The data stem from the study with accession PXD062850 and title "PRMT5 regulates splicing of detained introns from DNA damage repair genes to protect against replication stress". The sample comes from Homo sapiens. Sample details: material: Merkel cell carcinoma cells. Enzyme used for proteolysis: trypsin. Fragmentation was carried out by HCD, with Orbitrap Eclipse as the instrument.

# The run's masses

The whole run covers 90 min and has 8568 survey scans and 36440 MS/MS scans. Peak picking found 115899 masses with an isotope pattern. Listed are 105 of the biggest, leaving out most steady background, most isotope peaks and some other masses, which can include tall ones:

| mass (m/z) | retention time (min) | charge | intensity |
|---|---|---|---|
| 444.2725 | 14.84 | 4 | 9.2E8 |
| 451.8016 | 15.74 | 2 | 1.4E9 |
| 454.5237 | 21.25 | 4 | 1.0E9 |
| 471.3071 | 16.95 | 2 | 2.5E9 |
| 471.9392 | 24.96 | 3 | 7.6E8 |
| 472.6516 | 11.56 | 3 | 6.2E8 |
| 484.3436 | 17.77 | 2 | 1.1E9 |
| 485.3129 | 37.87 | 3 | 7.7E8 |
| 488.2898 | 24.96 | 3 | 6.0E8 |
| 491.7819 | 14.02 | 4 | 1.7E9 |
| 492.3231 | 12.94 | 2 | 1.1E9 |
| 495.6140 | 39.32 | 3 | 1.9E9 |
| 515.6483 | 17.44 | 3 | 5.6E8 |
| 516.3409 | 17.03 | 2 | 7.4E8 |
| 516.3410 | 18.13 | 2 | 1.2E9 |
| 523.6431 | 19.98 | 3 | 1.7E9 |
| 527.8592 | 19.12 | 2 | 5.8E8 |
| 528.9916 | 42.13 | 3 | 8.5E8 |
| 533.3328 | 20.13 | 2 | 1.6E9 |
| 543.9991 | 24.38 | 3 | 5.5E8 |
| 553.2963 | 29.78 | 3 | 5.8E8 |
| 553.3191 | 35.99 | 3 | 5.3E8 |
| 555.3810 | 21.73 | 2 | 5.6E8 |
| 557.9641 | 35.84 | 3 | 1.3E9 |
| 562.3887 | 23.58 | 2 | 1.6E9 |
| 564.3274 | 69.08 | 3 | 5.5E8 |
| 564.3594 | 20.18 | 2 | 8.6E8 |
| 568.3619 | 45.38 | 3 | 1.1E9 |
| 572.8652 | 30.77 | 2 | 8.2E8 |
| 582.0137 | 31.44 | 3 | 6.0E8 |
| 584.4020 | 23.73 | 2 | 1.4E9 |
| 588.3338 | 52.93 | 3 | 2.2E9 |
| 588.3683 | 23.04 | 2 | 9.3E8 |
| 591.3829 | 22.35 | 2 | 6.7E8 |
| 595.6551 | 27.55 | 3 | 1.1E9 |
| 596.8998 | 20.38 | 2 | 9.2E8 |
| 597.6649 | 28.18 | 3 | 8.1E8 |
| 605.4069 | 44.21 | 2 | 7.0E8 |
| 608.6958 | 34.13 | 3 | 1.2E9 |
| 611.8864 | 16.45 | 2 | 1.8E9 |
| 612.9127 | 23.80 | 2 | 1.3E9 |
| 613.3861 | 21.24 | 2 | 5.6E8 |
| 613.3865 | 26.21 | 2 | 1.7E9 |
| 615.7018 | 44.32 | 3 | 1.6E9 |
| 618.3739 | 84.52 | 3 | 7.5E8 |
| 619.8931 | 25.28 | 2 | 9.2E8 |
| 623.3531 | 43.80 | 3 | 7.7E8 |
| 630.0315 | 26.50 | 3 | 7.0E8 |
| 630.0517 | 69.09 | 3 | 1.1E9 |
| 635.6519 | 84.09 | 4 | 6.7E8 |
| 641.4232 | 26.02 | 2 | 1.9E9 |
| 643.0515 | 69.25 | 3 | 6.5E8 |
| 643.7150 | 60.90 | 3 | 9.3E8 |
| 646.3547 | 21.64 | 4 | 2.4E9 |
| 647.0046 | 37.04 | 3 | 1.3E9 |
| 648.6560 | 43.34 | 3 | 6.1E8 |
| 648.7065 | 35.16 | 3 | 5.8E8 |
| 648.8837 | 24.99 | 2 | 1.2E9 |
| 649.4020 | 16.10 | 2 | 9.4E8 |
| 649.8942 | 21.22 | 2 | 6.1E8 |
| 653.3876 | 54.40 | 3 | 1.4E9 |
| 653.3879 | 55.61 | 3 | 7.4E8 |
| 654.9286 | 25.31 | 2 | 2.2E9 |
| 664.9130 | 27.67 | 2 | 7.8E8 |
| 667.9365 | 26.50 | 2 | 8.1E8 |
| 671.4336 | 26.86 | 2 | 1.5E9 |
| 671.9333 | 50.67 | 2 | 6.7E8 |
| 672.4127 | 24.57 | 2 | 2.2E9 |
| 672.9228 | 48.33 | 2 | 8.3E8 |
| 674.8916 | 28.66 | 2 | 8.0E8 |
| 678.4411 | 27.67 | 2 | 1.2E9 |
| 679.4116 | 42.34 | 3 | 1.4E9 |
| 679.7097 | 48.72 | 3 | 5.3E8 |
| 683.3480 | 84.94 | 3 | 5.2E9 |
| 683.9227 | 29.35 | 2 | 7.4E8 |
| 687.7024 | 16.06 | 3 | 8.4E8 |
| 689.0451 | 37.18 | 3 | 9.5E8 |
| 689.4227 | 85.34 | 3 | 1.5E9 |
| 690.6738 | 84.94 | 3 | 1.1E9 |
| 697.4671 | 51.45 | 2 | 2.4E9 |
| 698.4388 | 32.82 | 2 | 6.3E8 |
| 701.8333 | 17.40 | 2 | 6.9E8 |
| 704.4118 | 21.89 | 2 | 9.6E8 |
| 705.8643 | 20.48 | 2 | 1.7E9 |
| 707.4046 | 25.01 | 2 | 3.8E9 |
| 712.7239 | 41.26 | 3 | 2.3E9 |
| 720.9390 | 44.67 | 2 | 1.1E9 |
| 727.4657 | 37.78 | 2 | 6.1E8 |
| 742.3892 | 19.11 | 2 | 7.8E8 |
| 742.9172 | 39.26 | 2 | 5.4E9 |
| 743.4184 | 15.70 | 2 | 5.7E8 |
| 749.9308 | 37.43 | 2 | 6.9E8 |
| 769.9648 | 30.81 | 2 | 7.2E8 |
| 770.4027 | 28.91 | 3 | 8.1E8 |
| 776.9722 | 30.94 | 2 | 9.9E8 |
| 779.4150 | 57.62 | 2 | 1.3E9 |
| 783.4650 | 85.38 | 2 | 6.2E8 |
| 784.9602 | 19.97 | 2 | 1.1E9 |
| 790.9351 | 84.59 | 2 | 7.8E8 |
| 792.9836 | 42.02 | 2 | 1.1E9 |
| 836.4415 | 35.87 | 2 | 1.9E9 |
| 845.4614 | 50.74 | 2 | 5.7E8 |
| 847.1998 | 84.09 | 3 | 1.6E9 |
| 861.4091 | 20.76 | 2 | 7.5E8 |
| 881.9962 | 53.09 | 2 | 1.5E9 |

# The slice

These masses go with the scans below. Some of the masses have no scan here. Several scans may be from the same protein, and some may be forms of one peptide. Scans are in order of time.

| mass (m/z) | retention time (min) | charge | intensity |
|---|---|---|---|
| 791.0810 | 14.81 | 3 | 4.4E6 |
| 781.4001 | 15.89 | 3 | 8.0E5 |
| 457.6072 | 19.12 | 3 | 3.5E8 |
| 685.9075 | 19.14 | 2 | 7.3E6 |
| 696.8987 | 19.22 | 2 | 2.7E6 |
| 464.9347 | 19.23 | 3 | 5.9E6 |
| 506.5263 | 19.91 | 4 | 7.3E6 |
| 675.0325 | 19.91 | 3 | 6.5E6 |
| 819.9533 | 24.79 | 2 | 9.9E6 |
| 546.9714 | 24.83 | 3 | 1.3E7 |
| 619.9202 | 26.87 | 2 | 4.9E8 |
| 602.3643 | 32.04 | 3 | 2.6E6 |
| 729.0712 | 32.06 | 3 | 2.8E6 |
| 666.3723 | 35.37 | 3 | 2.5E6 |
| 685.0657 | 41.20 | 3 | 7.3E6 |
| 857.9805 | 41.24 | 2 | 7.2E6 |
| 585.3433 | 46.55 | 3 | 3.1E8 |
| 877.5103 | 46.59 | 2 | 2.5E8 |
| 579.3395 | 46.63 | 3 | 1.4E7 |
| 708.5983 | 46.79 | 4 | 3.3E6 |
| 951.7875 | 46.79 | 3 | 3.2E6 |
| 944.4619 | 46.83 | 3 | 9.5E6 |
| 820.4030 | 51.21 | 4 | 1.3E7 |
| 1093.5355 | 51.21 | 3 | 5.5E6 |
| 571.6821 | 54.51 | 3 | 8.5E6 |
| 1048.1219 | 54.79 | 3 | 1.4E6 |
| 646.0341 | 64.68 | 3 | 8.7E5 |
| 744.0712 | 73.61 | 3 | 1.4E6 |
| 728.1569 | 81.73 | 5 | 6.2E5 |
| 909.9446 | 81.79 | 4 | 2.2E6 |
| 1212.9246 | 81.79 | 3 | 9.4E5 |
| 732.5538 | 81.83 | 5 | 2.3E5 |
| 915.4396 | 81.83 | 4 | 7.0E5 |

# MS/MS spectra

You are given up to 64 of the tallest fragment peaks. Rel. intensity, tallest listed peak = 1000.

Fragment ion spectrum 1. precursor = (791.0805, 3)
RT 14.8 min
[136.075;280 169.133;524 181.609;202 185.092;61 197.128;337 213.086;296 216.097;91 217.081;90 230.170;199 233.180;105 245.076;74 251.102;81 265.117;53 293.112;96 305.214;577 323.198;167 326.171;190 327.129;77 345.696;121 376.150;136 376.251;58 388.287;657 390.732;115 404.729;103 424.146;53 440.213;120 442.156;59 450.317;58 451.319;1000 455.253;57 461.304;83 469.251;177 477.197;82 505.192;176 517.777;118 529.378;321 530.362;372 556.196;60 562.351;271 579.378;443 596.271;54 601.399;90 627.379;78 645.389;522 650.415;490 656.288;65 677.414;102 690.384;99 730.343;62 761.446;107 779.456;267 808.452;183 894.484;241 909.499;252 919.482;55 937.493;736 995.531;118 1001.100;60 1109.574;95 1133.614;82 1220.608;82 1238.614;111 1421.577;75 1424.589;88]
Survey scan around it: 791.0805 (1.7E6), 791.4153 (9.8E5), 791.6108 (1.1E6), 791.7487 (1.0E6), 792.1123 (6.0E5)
Peak identities: 136.08 Y immonium | 169.13 PV-CO internal | 185.09 PD-CO internal | 197.13 PV internal | 213.09 PD internal | 216.10 NT internal | 217.08 TD internal | 245.08 DE internal | 265.12 YE-CO internal | 293.11 YE internal | 305.21 intact tag | 323.20 b3++ | 326.17 EPV internal | 376.15 PDY internal | 404.73 b4++ | 440.21 PVEN internal | 451.32 y1+ | 469.25 b5++ | 505.19 PDYE internal | 517.78 b6++ | 530.36 b2+ | 562.35 y2-NH3+ | 579.38 y2+ | 627.38 b3-H2O+ | 645.39 b3+ | 650.42 y3+ | 656.29 PVENTD internal | 761.45 y4-H2O+ | 779.46 y4+ | 808.45 b4+ | 894.48 y5+ | 909.50 a5+ | 919.48 b5-H2O+ | 937.49 b5+ | 995.53 y6+ | 1109.57 y7+ | 1133.61 b7+ | 1220.61 y8-H2O+ | 1238.61 y8+
Peptide call: K(tmtpro)PDYEPVENTDEAQK(tmtpro) - 95%
Source protein: ADP-ribosylation factor GTPase-activating protein 3 (ARFGAP3, Q9NP61)

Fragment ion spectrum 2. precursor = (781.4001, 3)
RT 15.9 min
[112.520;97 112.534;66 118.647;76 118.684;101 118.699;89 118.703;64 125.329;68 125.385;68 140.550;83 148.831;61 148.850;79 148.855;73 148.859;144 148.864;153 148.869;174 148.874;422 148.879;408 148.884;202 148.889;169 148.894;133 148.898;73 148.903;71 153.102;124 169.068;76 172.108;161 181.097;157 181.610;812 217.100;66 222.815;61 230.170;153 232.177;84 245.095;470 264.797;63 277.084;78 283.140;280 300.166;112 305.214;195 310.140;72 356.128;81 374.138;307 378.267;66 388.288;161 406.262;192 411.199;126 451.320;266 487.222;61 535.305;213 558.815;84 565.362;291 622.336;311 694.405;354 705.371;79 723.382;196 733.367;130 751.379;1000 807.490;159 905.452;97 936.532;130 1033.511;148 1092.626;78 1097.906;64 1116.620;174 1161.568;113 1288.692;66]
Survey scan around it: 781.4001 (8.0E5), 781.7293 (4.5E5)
Peak identities: 283.14 PGQ internal | 305.21 intact tag | 356.13 PM(ox)E-H2O internal | 374.14 PM(ox)E internal | 378.27 a1+ | 406.26 b1+ | 411.20 PGQQ internal | 451.32 y1+ | 487.22 PM(ox)EL internal | 535.31 b2+ | 565.36 y2+ | 622.34 b3+ | 694.41 y3+ | 723.38 a4+ | 733.37 b4-H2O+ | 751.38 b4+ | 807.49 y4+ | 905.45 b6+ | 936.53 y5+ | 1033.51 b7+ | 1116.62 y7-CH4SO+ | 1161.57 b8+
Peptide call: (tmtpro)-TESEPGQQPM(ox)ELENK(tmtpro) isolated at M+1 - 99%
Source protein: FAST kinase domain-containing protein 5, mitochondrial (FASTKD5, Q7L8L6)

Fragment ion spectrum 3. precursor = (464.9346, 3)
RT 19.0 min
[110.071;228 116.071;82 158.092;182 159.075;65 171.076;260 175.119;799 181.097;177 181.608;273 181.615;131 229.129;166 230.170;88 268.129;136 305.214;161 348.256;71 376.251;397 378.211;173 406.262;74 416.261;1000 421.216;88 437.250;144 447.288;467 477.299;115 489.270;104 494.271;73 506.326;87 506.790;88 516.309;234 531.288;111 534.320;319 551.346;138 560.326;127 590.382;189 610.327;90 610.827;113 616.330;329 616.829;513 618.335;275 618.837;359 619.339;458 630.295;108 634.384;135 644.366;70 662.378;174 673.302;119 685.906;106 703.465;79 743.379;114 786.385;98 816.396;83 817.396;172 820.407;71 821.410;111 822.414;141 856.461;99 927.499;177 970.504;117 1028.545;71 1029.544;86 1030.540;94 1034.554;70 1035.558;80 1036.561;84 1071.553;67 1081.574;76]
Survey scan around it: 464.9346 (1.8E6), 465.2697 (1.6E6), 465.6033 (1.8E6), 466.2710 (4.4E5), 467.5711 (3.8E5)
Peak identities: 110.07 H immonium | 158.09 y1-NH3+ | 175.12 y1+ | 229.13 y2-NH3+ | 305.21 intact tag | 406.26 b1+ | 416.26 y4+ | 477.30 b2+ | 489.27 b6++ | 494.27 y9++ | 590.38 b3+ | 673.30 y6-NH3+ | 703.47 b4+ | 786.39 y7-NH3+ | 970.50 y9-NH3+ | 1034.55 b7+ | 1035.56 b7+ iso1 | 1036.56 b7+ iso2
Peptide call: (tmtpro)-TALIHDGLAR + a sodium ion in place of a proton (+21.982 Da) (site open) - 90%
Source protein: Small ribosomal subunit protein eS12 (RPS12, P25398)

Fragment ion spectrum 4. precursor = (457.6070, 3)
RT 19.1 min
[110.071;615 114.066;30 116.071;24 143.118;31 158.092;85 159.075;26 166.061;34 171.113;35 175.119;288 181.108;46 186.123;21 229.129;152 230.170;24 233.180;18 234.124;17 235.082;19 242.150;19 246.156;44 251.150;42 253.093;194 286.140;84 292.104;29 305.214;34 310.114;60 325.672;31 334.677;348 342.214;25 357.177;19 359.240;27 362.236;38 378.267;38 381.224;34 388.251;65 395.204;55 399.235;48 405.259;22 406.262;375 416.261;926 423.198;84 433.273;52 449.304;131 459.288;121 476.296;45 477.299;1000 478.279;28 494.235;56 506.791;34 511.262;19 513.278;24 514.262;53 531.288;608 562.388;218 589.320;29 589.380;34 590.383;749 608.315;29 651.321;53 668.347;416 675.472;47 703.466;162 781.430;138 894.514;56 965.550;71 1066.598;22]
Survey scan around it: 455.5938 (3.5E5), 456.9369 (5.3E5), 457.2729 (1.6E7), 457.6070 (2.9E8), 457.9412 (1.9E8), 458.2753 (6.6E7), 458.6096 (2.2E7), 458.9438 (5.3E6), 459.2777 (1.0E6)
Compared with scan 3, the neutral mass is about 21.98 Da lighter. Recurring here: scan 3's b1+, b2+, b3+, b4+, y1+ and y4+. Shifted by that mass, divided by the ion's charge: scan 3's b6++ to 478.28.
Peak identities: 110.07 H immonium | 143.12 GL-CO internal | 158.09 y1-NH3+ | 171.11 GL internal | 175.12 y1+ | 229.13 y2-NH3+ | 242.15 GLA internal | 246.16 y2+ | 251.15 IH internal | 253.09 HD internal | 286.14 DGL internal | 305.21 intact tag | 310.11 HDG internal | 325.67 y6-H2O++ | 334.68 y6++ | 342.21 y3-NH3+ | 357.18 DGLA internal | 359.24 y3+ | 378.27 a1+ | 399.24 y4-NH3+ | 406.26 b1+ | 416.26 y4+ | 423.20 IHDG internal | 449.30 a2+ | 459.29 b2-H2O+ | 477.30 b2+ | 478.28 b6++ | 506.79 b7++ | 513.28 y5-H2O+ | 514.26 y5-NH3+ | 531.29 y5+ | 562.39 a3+ | 590.38 b3+ | 651.32 y6-NH3+ | 668.35 y6+ | 675.47 a4+ | 703.47 b4+ | 781.43 y7+ | 894.51 y8+ | 965.55 y9+
Peptide call: (tmtpro)-TALIHDGLAR - 99%
Source protein: Small ribosomal subunit protein eS12 (RPS12, P25398)

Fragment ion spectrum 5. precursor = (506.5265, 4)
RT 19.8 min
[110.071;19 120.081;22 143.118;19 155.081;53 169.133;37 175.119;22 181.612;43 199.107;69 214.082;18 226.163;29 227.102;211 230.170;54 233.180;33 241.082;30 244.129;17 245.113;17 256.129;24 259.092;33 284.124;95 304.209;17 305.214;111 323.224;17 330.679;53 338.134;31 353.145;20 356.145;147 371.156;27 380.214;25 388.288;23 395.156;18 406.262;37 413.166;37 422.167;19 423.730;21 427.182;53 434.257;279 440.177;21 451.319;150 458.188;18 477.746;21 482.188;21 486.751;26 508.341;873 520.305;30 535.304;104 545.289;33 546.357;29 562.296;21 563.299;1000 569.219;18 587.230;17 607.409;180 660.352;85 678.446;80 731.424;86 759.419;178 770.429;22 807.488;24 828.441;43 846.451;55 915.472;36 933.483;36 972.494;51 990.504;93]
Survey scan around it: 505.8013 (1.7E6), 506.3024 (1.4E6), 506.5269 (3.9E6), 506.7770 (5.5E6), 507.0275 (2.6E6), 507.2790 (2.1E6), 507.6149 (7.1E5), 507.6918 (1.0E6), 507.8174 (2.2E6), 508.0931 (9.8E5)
Peak identities: 155.08 GP internal | 199.11 EP-CO internal | 226.16 y1++ | 227.10 EP internal | 241.08 EE-H2O internal | 259.09 EE internal | 284.12 GPE internal | 304.21 y3++ | 305.21 intact tag | 338.13 PEE-H2O internal | 356.15 PEE internal | 371.16 SGPE internal | 406.26 a1+ | 413.17 GPEE internal | 427.18 PEEA internal | 434.26 b1+ | 451.32 y1+ | 508.34 y2+ | 535.30 a2+ | 545.29 b2-H2O+ | 563.30 b2+ | 607.41 y3+ | 660.35 b3+ | 678.45 y4+ | 731.42 a4+ | 759.42 b4+ | 807.49 y5+ | 828.44 b5-H2O+ | 846.45 b5+ | 915.47 b6-H2O+ | 933.48 b6+ | 972.49 b7-H2O+ | 990.50 b7+
Peptide call: (tmtpro)-EEPVSSGPEEAVGK(tmtpro) - 99%
Source protein: Nucleolar protein 56 (NOP56, O00567)

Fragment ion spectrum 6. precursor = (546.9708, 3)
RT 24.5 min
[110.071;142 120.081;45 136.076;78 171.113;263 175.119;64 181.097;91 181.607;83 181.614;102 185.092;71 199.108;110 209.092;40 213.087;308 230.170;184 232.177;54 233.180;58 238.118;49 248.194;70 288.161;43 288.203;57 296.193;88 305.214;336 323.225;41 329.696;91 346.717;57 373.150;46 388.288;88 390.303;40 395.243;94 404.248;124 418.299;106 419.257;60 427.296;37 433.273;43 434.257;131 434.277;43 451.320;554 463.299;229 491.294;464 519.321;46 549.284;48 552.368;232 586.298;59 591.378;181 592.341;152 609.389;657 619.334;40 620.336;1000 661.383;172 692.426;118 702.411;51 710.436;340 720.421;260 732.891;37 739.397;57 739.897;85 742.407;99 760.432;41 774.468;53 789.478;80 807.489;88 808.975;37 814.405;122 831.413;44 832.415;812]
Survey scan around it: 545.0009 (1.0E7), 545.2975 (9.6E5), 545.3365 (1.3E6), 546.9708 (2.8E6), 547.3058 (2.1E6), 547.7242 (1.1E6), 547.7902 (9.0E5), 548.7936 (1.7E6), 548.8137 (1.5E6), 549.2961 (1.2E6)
Peak identities: 171.11 PT-CO internal | 181.10 PT-H2O internal | 185.09 PD-CO internal | 199.11 PT internal | 213.09 PD internal | 296.19 y3-H2O++ | 305.21 intact tag | 346.72 y4-H2O++ | 395.24 y5-H2O++ | 404.25 y5++ | 451.32 y1+ | 463.30 a1+ | 491.29 b1+ | 552.37 y2+ | 591.38 y3-H2O+ | 592.34 a2+ | 609.39 y3+ | 620.34 b2+ | 692.43 y4-H2O+ | 710.44 y4+ | 789.48 y5-H2O+ | 807.49 y5+ | 814.41 b4-H2O+ | 832.42 b4+
Peptide call: (tmtpro)-WEPDPTGTK(tmtpro) - 99%
Source protein: Amyloid beta precursor like protein 2 (APLP2, Q06481)

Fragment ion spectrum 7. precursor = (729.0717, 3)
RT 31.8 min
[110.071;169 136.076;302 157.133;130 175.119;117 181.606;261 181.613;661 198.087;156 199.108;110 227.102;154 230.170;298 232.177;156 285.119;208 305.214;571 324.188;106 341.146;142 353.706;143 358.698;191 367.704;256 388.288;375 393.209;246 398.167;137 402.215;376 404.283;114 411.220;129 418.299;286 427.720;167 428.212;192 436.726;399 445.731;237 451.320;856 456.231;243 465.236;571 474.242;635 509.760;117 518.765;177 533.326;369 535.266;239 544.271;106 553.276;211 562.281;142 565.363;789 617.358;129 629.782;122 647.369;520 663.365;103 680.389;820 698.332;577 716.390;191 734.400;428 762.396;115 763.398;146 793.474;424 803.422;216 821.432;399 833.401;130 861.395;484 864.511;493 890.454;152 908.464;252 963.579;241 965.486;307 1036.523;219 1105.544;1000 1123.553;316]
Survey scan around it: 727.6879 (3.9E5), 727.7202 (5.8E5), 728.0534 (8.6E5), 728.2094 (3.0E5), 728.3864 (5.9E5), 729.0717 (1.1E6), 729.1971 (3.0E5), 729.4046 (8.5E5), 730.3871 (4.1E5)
Peak identities: 305.21 intact tag | 418.30 b1+ | 451.32 y1+ | 533.33 b2+ | 565.36 y2+ | 647.37 b3+ | 663.37 y3-NH3+ | 680.39 y3+ | 716.39 b4-H2O+ | 734.40 b4+ | 793.47 y4+ | 803.42 b5-H2O+ | 821.43 b5+ | 864.51 y5+ | 890.45 b6-H2O+ | 908.46 b6+ | 963.58 y6+ | 965.49 b7+ | 1036.52 b8+ | 1105.54 b9-H2O+ | 1123.55 b9+
Peptide call: (tmtpro)-LDNSSSGASVVAIDNK(tmtpro) - 99%
Source protein: Isoform 2 of TSC22 domain family protein 1 (TSC22D1, Q15714-2)

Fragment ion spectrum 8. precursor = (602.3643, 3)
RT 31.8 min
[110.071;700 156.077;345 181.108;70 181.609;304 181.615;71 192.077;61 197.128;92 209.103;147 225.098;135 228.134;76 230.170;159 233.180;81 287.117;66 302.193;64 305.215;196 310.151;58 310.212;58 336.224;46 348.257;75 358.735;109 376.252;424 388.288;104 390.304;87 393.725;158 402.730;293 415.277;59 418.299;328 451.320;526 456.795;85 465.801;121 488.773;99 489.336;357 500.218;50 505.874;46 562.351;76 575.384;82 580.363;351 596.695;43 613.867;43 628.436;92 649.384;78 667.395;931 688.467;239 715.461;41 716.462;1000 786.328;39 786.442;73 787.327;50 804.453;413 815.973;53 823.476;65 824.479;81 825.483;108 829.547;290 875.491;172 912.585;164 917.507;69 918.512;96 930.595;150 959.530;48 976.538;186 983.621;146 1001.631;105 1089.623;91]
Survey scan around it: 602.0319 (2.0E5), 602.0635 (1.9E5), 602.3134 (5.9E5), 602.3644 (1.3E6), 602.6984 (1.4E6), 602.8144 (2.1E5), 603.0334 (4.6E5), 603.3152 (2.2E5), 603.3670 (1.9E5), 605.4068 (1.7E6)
Peak identities: 110.07 H immonium | 181.11 AH-CO internal | 209.10 AH internal | 225.10 HS internal | 228.13 LN internal | 305.22 intact tag | 310.15 TAH internal | 348.26 a1+ | 376.25 b1+ | 393.73 y4-H2O++ | 402.73 y4++ | 451.32 y1+ | 488.77 y6++ | 489.34 b2+ | 562.35 y2-H2O+ | 575.38 a3+ | 580.36 y2+ | 649.38 y3-H2O+ | 667.40 y3+ | 688.47 a4+ | 716.46 b4+ | 786.44 y4-H2O+ | 804.45 y4+ | 829.55 b5+ | 875.49 y5+ | 912.59 b6-H2O+ | 930.60 b6+ | 976.54 y6+ | 983.62 b7-H2O+ | 1001.63 b7+ | 1089.62 y7+
Peptide call: (tmtpro)-ALNIITAHSEK(tmtpro) - 99%
Source protein: Protein ecdysoneless homolog (ECD, O95905)

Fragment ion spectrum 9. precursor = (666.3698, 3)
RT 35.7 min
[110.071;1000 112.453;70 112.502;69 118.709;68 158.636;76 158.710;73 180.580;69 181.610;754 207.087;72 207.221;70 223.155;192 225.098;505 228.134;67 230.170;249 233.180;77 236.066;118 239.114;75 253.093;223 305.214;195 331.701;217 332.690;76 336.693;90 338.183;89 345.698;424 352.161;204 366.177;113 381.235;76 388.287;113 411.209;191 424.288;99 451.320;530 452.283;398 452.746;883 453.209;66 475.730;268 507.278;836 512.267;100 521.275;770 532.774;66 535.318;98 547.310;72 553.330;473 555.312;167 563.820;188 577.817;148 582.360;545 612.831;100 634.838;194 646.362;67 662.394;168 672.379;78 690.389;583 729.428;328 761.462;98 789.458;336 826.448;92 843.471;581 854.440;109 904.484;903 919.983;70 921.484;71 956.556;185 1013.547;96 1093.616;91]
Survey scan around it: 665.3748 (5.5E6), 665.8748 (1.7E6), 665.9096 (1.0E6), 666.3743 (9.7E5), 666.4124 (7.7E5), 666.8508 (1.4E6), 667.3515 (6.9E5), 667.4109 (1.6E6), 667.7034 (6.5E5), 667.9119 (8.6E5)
Peak identities: 110.07 H immonium | 225.10 DH-CO internal | 228.13 IN internal | 239.11 TH internal | 253.09 DH internal | 305.21 intact tag | 336.69 b3-H2O++ | 338.18 THV internal | 345.70 b3++ | 352.16 HVD internal | 366.18 DHI internal | 424.29 a1+ | 451.32 y1+ | 452.28 b1+ | 452.75 b5++ | 453.21 THVD internal | 512.27 b6-H2O++ | 521.28 b6++ | 535.32 b2-H2O+ | 547.31 y6++ | 553.33 b2+ | 577.82 b7++ | 582.36 y2+ | 634.84 b8++ | 662.39 a3+ | 672.38 b3-H2O+ | 690.39 b3+ | 729.43 y3+ | 761.46 a4+ | 789.46 b4+ | 826.45 y4-NH3+ | 843.47 y4+ | 904.48 b5+ | 956.56 y5+ | 1093.62 y6+
Peptide call: (tmtpro)-FTHVDHINFMK(tmtpro) - 99%
Source protein: FAST kinase domain-containing protein 5, mitochondrial (FASTKD5, Q7L8L6)

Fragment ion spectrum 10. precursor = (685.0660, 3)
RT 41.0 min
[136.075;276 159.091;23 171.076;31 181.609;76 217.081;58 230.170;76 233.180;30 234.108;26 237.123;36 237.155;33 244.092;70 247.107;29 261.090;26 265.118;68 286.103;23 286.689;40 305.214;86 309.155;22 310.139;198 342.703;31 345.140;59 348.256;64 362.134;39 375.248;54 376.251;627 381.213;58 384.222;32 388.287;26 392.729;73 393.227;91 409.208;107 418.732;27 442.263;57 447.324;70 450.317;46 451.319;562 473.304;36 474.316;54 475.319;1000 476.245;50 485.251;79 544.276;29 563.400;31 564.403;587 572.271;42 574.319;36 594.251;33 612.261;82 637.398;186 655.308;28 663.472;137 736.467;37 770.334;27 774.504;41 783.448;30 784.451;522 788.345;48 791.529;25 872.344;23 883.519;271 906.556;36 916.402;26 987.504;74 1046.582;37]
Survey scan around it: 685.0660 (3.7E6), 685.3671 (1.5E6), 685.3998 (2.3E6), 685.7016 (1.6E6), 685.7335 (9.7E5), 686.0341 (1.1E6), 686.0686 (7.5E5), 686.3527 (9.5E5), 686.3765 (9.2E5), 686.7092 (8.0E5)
Peak identities: 136.08 Y immonium | 217.08 TD internal | 237.12 YT-CO internal | 244.09 DQ internal | 247.11 YT-H2O internal | 265.12 YT internal | 305.21 intact tag | 310.14 PPD internal | 345.14 TDQ internal | 348.26 a1+ | 376.25 b1+ | 409.21 VPPD internal | 447.32 a2+ | 451.32 y1+ | 475.32 b2+ | 564.40 y2+ | 572.27 PPDVY internal | 663.47 y3+ | 774.50 y4-NH3+ | 784.45 b5+ | 791.53 y4+ | 883.52 b6+ | 906.56 y5+ | 1046.58 b7+
Peptide call: (tmtpro)-AVPPDVYTDQVIK(tmtpro) - 99%
Source protein: Integrator complex subunit 8 (INTS8, Q75QN2)

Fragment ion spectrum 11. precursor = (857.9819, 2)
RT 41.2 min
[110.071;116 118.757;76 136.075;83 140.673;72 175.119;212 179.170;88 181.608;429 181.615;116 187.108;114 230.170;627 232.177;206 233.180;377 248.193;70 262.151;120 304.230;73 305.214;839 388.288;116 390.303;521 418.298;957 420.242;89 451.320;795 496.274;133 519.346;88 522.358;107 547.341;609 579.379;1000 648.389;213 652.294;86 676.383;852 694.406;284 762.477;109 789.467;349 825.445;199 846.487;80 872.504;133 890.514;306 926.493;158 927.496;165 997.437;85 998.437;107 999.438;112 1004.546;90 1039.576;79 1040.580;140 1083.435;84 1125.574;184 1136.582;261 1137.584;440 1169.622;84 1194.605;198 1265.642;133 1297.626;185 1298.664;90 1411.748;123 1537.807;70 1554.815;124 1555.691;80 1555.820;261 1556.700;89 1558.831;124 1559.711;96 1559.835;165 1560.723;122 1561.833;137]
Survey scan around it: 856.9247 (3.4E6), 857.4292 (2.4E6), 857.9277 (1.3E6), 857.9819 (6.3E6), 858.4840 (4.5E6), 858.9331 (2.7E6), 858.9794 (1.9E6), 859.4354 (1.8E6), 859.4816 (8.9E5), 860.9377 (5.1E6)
Peak identities: 305.21 intact tag | 390.30 a1+ | 418.30 b1+ | 451.32 y1+ | 519.35 a2+ | 522.36 y2+ | 547.34 b2+ | 579.38 y3+ | 648.39 a3+ | 676.38 b3+ | 694.41 y4+ | 789.47 b4+ | 825.45 y5+ | 872.50 b5-H2O+ | 890.51 b5+ | 926.49 y6+ | 927.50 y6+ iso1 | 1039.58 y7+ | 1136.58 b7+
Peptide call: (tmtpro)-LEELTMDGAK(tmtpro) - 99%
Source protein: Nucleolar protein 56 (NOP56, O00567)

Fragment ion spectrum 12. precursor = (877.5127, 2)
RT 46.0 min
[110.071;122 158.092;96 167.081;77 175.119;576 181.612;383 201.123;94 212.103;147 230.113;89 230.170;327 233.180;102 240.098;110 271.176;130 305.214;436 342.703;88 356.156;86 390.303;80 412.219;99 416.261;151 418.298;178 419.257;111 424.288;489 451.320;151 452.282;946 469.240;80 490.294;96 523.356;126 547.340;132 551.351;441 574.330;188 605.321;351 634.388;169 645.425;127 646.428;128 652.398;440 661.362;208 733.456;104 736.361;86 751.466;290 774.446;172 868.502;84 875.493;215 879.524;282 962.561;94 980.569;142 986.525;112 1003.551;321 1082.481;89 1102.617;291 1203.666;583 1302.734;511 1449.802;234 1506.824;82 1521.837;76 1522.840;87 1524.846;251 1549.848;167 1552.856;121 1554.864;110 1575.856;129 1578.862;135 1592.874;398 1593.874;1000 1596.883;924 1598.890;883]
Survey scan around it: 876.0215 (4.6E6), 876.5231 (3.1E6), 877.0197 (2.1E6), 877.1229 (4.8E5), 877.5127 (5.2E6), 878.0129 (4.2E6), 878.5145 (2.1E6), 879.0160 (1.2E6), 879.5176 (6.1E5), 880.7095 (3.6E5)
Peak identities: 158.09 y1-NH3+ | 175.12 y1+ | 201.12 VT internal | 212.10 QT-H2O internal | 230.11 QT internal | 271.18 y2-NH3+ | 305.21 intact tag | 416.26 y4+ | 424.29 a1+ | 452.28 b1+ | 523.36 a2+ | 551.35 b2+ | 574.33 y6+ | 634.39 b3-H2O+ | 652.40 b3+ | 661.36 y7+ | 733.46 b4-H2O+ | 751.47 b4+ | 774.45 y8+ | 868.50 p-H2O++ | 875.49 y9+ | 879.52 b5+ | 962.56 b6-H2O+ | 980.57 b6+ | 986.53 y10-NH3+ | 1003.55 y10+ | 1102.62 y11+ | 1203.67 y12+ | 1302.73 y13+
Peptide call: (tmtpro)-FVTVQTISGTGALR - 99%
Source protein: Aspartate aminotransferase, mitochondrial (GOT2, P00505)

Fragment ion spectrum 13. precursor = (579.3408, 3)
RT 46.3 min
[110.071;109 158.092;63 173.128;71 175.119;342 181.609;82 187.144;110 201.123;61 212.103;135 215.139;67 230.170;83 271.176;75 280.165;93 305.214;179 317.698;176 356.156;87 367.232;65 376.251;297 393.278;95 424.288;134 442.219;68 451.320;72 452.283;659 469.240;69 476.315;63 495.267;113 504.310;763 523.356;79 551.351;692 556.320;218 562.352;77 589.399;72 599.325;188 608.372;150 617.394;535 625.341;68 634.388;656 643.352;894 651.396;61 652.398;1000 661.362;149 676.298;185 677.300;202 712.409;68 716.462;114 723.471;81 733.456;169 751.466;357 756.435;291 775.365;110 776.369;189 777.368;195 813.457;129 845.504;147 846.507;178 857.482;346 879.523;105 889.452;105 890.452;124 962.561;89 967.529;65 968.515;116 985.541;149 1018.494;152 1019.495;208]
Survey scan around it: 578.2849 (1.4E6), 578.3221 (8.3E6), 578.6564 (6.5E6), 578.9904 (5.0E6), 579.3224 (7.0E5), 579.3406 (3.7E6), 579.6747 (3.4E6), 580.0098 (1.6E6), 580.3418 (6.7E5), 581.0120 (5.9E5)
Compared with scan 12, this peptide measures about 18.01 Da lighter. The peaks in common include that scan's b1+, b2+, b3+, b4+, b5+ and y1+. Moved by the same mass: scan 12's y6+ to 556.32, y7+ to 643.35, y8+ to 756.44, y9+ to 857.48, y10+ to 985.54.
Peak identities: 158.09 y1-NH3+ | 173.13 VT-CO internal | 175.12 y1+ | 187.14 TI-CO internal | 201.12 VT internal | 212.10 T(-h2o)GA internal | 215.14 TI internal | 271.18 y2-NH3+ | 305.21 intact tag | 424.29 a1+ | 452.28 b1+ | 523.36 a2+ | 551.35 b2+ | 556.32 y6+ | 625.34 y7-H2O+ | 634.39 b3-H2O+ | 643.35 y7+ | 652.40 b3+ | 723.47 a4+ | 733.46 b4-H2O+ | 751.47 b4+ | 756.44 y8+ | 857.48 y9+ | 879.52 b5+ | 962.56 b6-H2O+ | 967.53 y10-H2O+ | 968.52 y10-NH3+ | 985.54 y10+
Peptide call: (tmtpro)-FVTVQTISGT(-h2o)GALR - 80%; else anything else - 20%
Source protein: Aspartate aminotransferase, mitochondrial (GOT2, P00505), if the peptide is right

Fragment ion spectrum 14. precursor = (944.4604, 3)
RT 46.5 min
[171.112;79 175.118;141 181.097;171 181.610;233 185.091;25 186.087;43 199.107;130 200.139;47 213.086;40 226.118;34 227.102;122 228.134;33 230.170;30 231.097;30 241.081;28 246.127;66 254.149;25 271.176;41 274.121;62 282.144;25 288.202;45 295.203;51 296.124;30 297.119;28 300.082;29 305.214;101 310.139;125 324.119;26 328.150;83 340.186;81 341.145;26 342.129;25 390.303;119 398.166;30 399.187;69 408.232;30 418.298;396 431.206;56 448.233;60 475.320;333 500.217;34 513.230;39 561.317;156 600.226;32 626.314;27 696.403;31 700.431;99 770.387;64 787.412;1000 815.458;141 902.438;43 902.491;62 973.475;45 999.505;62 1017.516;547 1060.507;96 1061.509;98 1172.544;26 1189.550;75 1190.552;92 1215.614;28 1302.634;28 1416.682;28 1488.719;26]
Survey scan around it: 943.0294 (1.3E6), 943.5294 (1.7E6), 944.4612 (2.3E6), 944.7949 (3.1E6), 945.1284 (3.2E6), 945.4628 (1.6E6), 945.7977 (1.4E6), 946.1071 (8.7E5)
Peak identities: 171.11 PT-CO internal | 175.12 y1+ | 181.10 PT-H2O internal | 185.09 DP-CO internal | 186.09 AN internal | 199.11 PT internal | 200.14 NL-CO internal | 213.09 DP internal | 226.12 PQ internal | 227.10 PE internal | 228.13 NL internal | 231.10 TE internal | 246.13 LC(cam)-CO internal | 271.18 y2-NH3+ | 274.12 LC(cam) internal | 288.20 y2+ | 305.21 intact tag | 310.14 PTE-H2O internal | 324.12 DPE-H2O internal | 328.15 PTE internal | 340.19 PEL internal | 341.15 PQD internal | 342.13 DPE internal | 390.30 a1+ | 398.17 GPQD internal | 399.19 PTEA internal | 418.30 b1+ | 431.21 y3-NH3+ | 448.23 y3+ | 475.32 b2+ | 500.22 PELC(cam) internal | 513.23 PTEAN internal | 561.32 y4+ | 626.31 PTEANL internal | 700.43 b4+ | 770.39 y6-NH3+ | 787.41 y6+ | 815.46 b5+ | 902.44 y7+ | 902.49 b6+ | 973.48 y8+ | 999.51 b7-H2O+ | 1017.52 b7+ | 1060.51 y9+ | 1061.51 y9+ iso1 | 1189.55 y10+ | 1190.55 y10+ iso1 | 1215.61 b9+ | 1302.63 y11+ | 1416.68 y12+
Peptide call: (tmtpro)-LGPQDSDPTEANLESADPELC(cam)IR - 99%
Source protein: Inverted formin-2 (INF2, Q27J81)

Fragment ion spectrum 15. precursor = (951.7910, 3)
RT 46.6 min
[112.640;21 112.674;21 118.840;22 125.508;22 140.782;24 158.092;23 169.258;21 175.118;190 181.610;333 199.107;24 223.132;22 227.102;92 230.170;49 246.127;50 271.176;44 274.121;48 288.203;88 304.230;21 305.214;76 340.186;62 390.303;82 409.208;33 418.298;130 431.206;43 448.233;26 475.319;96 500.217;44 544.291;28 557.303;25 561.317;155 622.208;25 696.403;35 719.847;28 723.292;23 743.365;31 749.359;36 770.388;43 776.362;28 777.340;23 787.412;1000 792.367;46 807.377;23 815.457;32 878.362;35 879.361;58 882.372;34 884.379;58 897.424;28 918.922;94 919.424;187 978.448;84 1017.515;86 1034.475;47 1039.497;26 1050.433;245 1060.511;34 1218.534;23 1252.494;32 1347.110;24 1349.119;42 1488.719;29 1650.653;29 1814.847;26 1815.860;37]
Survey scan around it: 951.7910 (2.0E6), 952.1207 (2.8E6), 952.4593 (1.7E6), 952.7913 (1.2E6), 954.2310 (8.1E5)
Peak identities: 158.09 y1-NH3+ | 175.12 y1+ | 199.11 PT internal | 227.10 PE internal | 246.13 LC(cam)-CO internal | 271.18 y2-NH3+ | 274.12 LC(cam) internal | 288.20 y2+ | 305.21 intact tag | 340.19 PEL internal | 390.30 a1+ | 418.30 b1+ | 431.21 y3-NH3+ | 448.23 y3+ | 475.32 b2+ | 500.22 PELC(cam) internal | 544.29 y4-NH3+ | 561.32 y4+ | 770.39 y6-NH3+ | 787.41 y6+ | 815.46 b5+ | 1039.50 b7+ | 1060.51 y9+ | 1218.53 y22++ | 1814.85 y16+ | 1815.86 y16+ iso1
Peptide call: (tmtpro)-LGPQDSDPTEANLESADPELC(cam)IR, carrying a sodium ion in place of a proton (+21.982 Da) at an undetermined site - 40%; else anything else - 60%
Source protein: Inverted formin-2 (INF2, Q27J81), if the peptide is right

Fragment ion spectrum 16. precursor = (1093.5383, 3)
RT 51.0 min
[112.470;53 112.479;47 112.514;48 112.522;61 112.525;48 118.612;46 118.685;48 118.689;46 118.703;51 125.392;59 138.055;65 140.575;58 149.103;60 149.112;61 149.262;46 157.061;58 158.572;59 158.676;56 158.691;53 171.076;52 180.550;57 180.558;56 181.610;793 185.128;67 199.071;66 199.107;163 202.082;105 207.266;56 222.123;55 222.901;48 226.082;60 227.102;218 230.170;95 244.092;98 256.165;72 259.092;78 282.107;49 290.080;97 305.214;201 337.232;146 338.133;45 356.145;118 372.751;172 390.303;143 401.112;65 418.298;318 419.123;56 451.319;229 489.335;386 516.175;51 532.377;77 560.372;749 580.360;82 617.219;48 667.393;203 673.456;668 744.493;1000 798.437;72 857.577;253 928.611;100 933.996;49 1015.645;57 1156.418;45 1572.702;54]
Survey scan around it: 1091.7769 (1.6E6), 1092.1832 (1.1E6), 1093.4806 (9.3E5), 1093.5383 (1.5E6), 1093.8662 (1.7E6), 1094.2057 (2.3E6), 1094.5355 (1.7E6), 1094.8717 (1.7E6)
Peak identities: 185.13 AL internal | 199.11 TP internal | 202.08 NS internal | 226.08 EN-H2O internal | 227.10 PE internal | 244.09 EN internal | 256.17 AAL internal | 259.09 EE internal | 290.08 EC(cam) internal | 305.21 intact tag | 338.13 PEE-H2O internal | 356.15 PEE internal | 390.30 a1+ | 401.11 EEC(cam)-H2O internal | 418.30 b1+ | 419.12 EEC(cam) internal | 451.32 y1+ | 489.34 b2+ | 516.18 PEEC(cam) internal | 532.38 a3+ | 560.37 b3+ | 580.36 y2+ | 667.39 y3+ | 673.46 b4+ | 744.49 b5+ | 798.44 y4+ | 857.58 b6+ | 928.61 b7+ | 1015.65 b8+
Peptide call: (tmtpro)-LAALALASSENSSSTPEEC(cam)EEMSEK(tmtpro) - 99%
Source protein: Nucleolar protein 56 (NOP56, O00567)

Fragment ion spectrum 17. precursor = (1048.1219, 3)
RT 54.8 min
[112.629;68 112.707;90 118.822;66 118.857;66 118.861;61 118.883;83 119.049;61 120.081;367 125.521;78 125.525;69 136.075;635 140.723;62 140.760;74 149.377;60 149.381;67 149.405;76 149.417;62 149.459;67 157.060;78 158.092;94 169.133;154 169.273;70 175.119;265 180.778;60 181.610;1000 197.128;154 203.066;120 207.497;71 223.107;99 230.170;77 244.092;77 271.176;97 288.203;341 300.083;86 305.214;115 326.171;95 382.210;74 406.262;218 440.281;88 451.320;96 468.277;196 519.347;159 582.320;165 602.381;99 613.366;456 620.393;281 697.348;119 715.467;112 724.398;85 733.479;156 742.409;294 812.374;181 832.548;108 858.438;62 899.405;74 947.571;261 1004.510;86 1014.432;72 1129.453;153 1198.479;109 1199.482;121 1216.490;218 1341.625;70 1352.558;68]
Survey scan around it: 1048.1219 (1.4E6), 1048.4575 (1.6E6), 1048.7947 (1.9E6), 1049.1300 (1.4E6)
Peak identities: 120.08 F immonium | 136.08 Y immonium | 158.09 y1-NH3+ | 169.13 PV-CO internal | 175.12 y1+ | 197.13 PV internal | 203.07 DS internal | 271.18 y2-NH3+ | 288.20 y2+ | 305.21 intact tag | 326.17 EPV internal | 440.28 a1+ | 468.28 b1+ | 582.32 b2+ | 613.37 y5+ | 697.35 b3+ | 724.40 y6-H2O+ | 742.41 y6+ | 812.37 b4+ | 899.41 b5+ | 1004.51 y8+ | 1014.43 b6+ | 1129.45 b7+ | 1198.48 b8-H2O+ | 1199.48 b8-H2O+ iso1 | 1216.49 b8+ | 1341.63 y11+
Peptide call: (tmtpro)-YNDDSDDSYFTSSSSYFDEPVELR - 99%
Source protein: ADP-ribosylation factor GTPase-activating protein 3 (ARFGAP3, Q9NP61)

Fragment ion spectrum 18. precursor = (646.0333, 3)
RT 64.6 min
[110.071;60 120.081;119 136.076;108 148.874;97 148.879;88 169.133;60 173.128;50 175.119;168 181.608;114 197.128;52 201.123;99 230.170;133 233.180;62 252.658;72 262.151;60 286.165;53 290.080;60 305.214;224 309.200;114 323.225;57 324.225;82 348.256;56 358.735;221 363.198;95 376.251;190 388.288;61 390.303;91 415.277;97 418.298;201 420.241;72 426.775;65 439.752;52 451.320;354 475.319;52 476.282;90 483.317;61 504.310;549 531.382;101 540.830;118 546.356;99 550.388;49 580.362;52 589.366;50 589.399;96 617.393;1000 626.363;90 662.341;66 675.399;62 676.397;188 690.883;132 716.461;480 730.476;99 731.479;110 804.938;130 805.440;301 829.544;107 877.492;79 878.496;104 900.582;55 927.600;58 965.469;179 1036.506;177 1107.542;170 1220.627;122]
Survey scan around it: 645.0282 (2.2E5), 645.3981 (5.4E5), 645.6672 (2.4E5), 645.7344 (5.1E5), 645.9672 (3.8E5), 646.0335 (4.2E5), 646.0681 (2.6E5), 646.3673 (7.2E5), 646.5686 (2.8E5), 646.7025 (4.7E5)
Peak identities: 173.13 SL-CO internal | 175.12 y1+ | 201.12 SL internal | 262.15 y2+ | 290.08 C(cam)E internal | 305.21 intact tag | 348.26 a1+ | 363.20 y3+ | 376.25 b1+ | 476.28 y4+ | 504.31 b2+ | 589.37 y5+ | 589.40 a3+ | 617.39 b3+ | 676.40 y6+ | 716.46 b4+ | 805.44 y7+ | 829.54 b5+ | 900.58 b6+ | 965.47 y8+ | 1036.51 y9+ | 1107.54 y10+ | 1220.63 y11+
Peptide call: (tmtpro)-AQLVLAAC(cam)ESLLTSR - 99%
Source protein: Inverted formin-2 (INF2, Q27J81)

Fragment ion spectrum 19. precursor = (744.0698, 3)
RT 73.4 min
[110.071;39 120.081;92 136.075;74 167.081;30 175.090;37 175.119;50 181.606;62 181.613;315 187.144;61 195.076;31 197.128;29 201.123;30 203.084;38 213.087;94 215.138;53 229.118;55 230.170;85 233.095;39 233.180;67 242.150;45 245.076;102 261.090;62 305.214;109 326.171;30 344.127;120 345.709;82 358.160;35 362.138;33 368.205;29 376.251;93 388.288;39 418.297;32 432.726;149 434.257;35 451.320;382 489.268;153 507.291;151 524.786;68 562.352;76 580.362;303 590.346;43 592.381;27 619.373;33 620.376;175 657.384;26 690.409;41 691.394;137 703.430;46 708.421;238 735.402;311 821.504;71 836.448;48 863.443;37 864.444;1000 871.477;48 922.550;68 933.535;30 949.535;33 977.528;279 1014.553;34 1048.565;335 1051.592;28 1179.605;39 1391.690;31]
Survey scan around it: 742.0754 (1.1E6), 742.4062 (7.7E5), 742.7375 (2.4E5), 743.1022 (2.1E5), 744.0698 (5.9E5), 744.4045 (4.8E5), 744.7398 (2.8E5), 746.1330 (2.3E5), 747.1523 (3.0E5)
Peak identities: 175.09 AM-CO internal | 187.14 TL-CO internal | 197.13 TL-H2O internal | 201.12 LD-CO internal | 203.08 AM internal | 215.14 TL internal | 229.12 LD internal | 233.10 ME-CO internal | 242.15 LQ internal | 245.08 DE internal | 261.09 ME internal | 305.21 intact tag | 344.13 MET-H2O internal | 345.71 y3-H2O++ | 358.16 LDE internal | 362.14 MET internal | 376.25 b1+ | 451.32 y1+ | 507.29 b2+ | 562.35 y2-H2O+ | 580.36 y2+ | 592.38 a3+ | 620.38 b3+ | 690.41 y3-H2O+ | 691.39 y3-NH3+ | 708.42 y3+ | 735.40 b4+ | 821.50 y4+ | 836.45 a5+ | 864.44 b5+ | 922.55 y5+ | 949.54 a6+ | 977.53 b6+ | 1048.57 b7+ | 1051.59 y6+ | 1179.61 b8+ | 1391.69 b10-H2O+
Peptide call: (tmtpro)-AMLDELAMETLQEK(tmtpro) - 99%
Source protein: GRIP1-associated protein 1 (GRIPAP1, Q4V328)

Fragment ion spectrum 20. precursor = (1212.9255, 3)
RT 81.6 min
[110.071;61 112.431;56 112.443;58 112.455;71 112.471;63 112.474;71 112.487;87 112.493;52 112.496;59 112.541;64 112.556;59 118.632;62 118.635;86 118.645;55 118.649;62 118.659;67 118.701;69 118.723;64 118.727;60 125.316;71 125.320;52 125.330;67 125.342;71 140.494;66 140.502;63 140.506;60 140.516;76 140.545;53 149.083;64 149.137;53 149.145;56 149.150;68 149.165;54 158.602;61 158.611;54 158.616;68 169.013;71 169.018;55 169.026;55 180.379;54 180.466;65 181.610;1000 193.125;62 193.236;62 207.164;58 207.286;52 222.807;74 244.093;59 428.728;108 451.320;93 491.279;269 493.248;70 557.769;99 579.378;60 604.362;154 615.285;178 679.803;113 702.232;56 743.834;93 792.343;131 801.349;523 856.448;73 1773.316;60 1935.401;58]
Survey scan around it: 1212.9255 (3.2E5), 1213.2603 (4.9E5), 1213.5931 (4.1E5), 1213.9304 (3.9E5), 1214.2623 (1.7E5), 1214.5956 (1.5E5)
Peak identities: 110.07 H immonium | 428.73 b5++ | 451.32 y1+ | 491.28 b2+ | 493.25 b6++ | 557.77 b7++ | 579.38 y2+ | 604.36 b3+ | 615.29 b8++ | 679.80 b9++ | 743.83 b10++ | 792.34 b11-H2O++ | 801.35 b11++ | 856.45 b5+
Peptide call: (tmtpro)-ADLHDEEDEQDILLAQDLEDMWEQK(tmtpro) - 90%
Source protein: Large ribosomal subunit protein mL46 (MRPL46, Q9H2W6)

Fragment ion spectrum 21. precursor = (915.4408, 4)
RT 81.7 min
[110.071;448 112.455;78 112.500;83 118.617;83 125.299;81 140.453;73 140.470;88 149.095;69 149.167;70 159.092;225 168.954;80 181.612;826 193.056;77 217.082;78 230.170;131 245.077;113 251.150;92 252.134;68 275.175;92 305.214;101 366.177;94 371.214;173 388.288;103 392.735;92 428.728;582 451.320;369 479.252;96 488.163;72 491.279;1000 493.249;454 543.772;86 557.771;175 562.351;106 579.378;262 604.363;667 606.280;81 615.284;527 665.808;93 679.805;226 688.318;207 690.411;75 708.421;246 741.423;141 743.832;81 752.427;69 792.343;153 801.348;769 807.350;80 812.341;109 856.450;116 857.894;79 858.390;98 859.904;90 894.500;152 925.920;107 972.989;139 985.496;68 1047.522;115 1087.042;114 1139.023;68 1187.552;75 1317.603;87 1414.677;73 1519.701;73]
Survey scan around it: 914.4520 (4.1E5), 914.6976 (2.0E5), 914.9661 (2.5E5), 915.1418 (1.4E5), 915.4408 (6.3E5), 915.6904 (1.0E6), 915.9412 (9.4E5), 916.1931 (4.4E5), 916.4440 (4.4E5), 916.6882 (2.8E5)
Compared with scan 20, this peptide measures about 21.98 Da heavier. Recurring here: that scan's b6++, b7++, b8++, b9++, b10++, b11++, y1+ and y2+.
Peak identities: 110.07 H immonium | 159.09 W immonium | 217.08 DE-CO internal | 245.08 DE internal | 251.15 LH internal | 305.21 intact tag | 366.18 DLH internal | 371.21 b4++ | 428.73 b5++ | 451.32 y1+ | 488.16 DEQD internal | 491.28 b2+ | 493.25 b6++ | 557.77 b7++ | 562.35 y2-NH3+ | 579.38 y2+ | 604.36 b3+ | 606.28 b8-H2O++ | 615.28 b8++ | 679.81 b9++ | 690.41 y3-H2O+ | 708.42 y3+ | 741.42 b4+ | 743.83 b10++ | 792.34 b11-H2O++ | 801.35 b11++ | 856.45 b5+ | 857.89 b12++ | 858.39 b12++ iso1 | 859.90 y11++ | 894.50 y4+ | 972.99 y13++ | 985.50 b6+ | 1087.04 y15++ | 1139.02 b17++ | 1317.60 b20++ | 1519.70 y9+
Peptide call: (tmtpro)-ADLHDEEDEQDILLAQDLEDMWEQK(tmtpro) and a sodium ion in place of a proton (+21.982 Da), position not fixed by the fragments - 90%
Source protein: Large ribosomal subunit protein mL46 (MRPL46, Q9H2W6)

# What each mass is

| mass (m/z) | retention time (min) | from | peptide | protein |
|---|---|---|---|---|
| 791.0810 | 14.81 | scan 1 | K(tmtpro)PDYEPVENTDEAQK(tmtpro) | ARFGAP3 |
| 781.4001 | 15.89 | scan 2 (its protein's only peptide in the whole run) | (tmtpro)-TESEPGQQPM(ox)ELENK(tmtpro) isolated at M+1 | FASTKD5 (rests on one peptide) |
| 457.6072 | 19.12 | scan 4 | (tmtpro)-TALIHDGLAR | RPS12 |
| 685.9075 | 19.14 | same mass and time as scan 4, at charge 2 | (tmtpro)-TALIHDGLAR | RPS12 |
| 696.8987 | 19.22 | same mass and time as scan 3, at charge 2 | (tmtpro)-TALIHDGLAR with a sodium ion in place of a proton (+21.982 Da) (unlocalised) | RPS12 |
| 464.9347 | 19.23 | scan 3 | (tmtpro)-TALIHDGLAR with a sodium ion in place of a proton (+21.982 Da); the site is not settled | RPS12 |
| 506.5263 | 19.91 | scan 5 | (tmtpro)-EEPVSSGPEEAVGK(tmtpro) | NOP56 |
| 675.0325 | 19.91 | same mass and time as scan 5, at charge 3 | (tmtpro)-EEPVSSGPEEAVGK(tmtpro) | NOP56 |
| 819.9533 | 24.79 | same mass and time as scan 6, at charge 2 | (tmtpro)-WEPDPTGTK(tmtpro) | APLP2 |
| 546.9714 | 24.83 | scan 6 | (tmtpro)-WEPDPTGTK(tmtpro) | APLP2 |
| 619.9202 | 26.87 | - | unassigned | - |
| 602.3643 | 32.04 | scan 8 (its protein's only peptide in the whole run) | (tmtpro)-ALNIITAHSEK(tmtpro) | ECD (rests on one peptide) |
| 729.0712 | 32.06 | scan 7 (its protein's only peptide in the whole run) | (tmtpro)-LDNSSSGASVVAIDNK(tmtpro) | TSC22D1 (rests on one peptide) |
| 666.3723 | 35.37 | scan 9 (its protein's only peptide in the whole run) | (tmtpro)-FTHVDHINFMK(tmtpro) | FASTKD5 (rests on one peptide) |
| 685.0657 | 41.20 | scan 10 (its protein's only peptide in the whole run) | (tmtpro)-AVPPDVYTDQVIK(tmtpro) | INTS8 (rests on one peptide) |
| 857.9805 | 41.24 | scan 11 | (tmtpro)-LEELTMDGAK(tmtpro) | NOP56 |
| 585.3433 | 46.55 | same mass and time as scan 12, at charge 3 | (tmtpro)-FVTVQTISGTGALR | GOT2 |
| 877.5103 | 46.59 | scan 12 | (tmtpro)-FVTVQTISGTGALR | GOT2 |
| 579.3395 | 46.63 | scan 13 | (tmtpro)-FVTVQTISGT(-h2o)GALR (uncertain) | GOT2, if the peptide is right |
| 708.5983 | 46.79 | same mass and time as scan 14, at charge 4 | (tmtpro)-LGPQDSDPTEANLESADPELC(cam)IR | INF2 |
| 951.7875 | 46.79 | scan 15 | (tmtpro)-LGPQDSDPTEANLESADPELC(cam)IR, carrying a sodium ion in place of a proton (+21.982 Da) at an undetermined site (only a guess) | INF2, if the peptide is right |
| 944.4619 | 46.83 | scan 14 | (tmtpro)-LGPQDSDPTEANLESADPELC(cam)IR | INF2 |
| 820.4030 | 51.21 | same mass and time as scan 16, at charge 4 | (tmtpro)-LAALALASSENSSSTPEEC(cam)EEMSEK(tmtpro) | NOP56 |
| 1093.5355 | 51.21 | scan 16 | (tmtpro)-LAALALASSENSSSTPEEC(cam)EEMSEK(tmtpro) | NOP56 |
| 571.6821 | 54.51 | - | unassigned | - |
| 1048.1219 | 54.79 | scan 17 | (tmtpro)-YNDDSDDSYFTSSSSYFDEPVELR | ARFGAP3 |
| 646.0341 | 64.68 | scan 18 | (tmtpro)-AQLVLAAC(cam)ESLLTSR | INF2 |
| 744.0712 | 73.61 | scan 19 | (tmtpro)-AMLDELAMETLQEK(tmtpro) | GRIPAP1 |
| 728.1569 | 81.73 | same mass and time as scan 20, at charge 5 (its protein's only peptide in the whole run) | (tmtpro)-ADLHDEEDEQDILLAQDLEDMWEQK(tmtpro) | MRPL46 (rests on one peptide) |
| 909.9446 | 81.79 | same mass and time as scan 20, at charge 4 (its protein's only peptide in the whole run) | (tmtpro)-ADLHDEEDEQDILLAQDLEDMWEQK(tmtpro) | MRPL46 (rests on one peptide) |
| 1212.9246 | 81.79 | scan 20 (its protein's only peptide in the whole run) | (tmtpro)-ADLHDEEDEQDILLAQDLEDMWEQK(tmtpro) | MRPL46 (rests on one peptide) |
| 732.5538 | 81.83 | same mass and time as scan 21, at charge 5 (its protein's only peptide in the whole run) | (tmtpro)-ADLHDEEDEQDILLAQDLEDMWEQK(tmtpro) and a sodium ion in place of a proton (+21.982 Da), position not fixed by the fragments | MRPL46 (rests on one peptide) |
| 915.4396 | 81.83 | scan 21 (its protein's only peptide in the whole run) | (tmtpro)-ADLHDEEDEQDILLAQDLEDMWEQK(tmtpro), carrying a sodium ion in place of a proton (+21.982 Da) at an undetermined site | MRPL46 (rests on one peptide) |

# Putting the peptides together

- Scans 1 and 17: 2 peptides of ADP-ribosylation factor GTPase-activating protein 3 (ARFGAP3, Q9NP61). These scans cover residues 341-364 and 405-419 of its 516 residues.
- Scans 2 and 9: 2 peptides of FAST kinase domain-containing protein 5, mitochondrial (FASTKD5, Q7L8L6). These scans cover residues 365-375 and 646-660 of its 764 residues.
- Scans 5, 11 and 16: 3 peptides of Nucleolar protein 56 (NOP56, O00567). These scans cover residues 231-240, 454-478 and 565-578 of its 594 residues.
- Scans 14 and 18: 2 peptides of Inverted formin-2 (INF2, Q27J81). These scans cover residues 18-40 and 738-752 of its 1249 residues. Scan 15 may belong here too.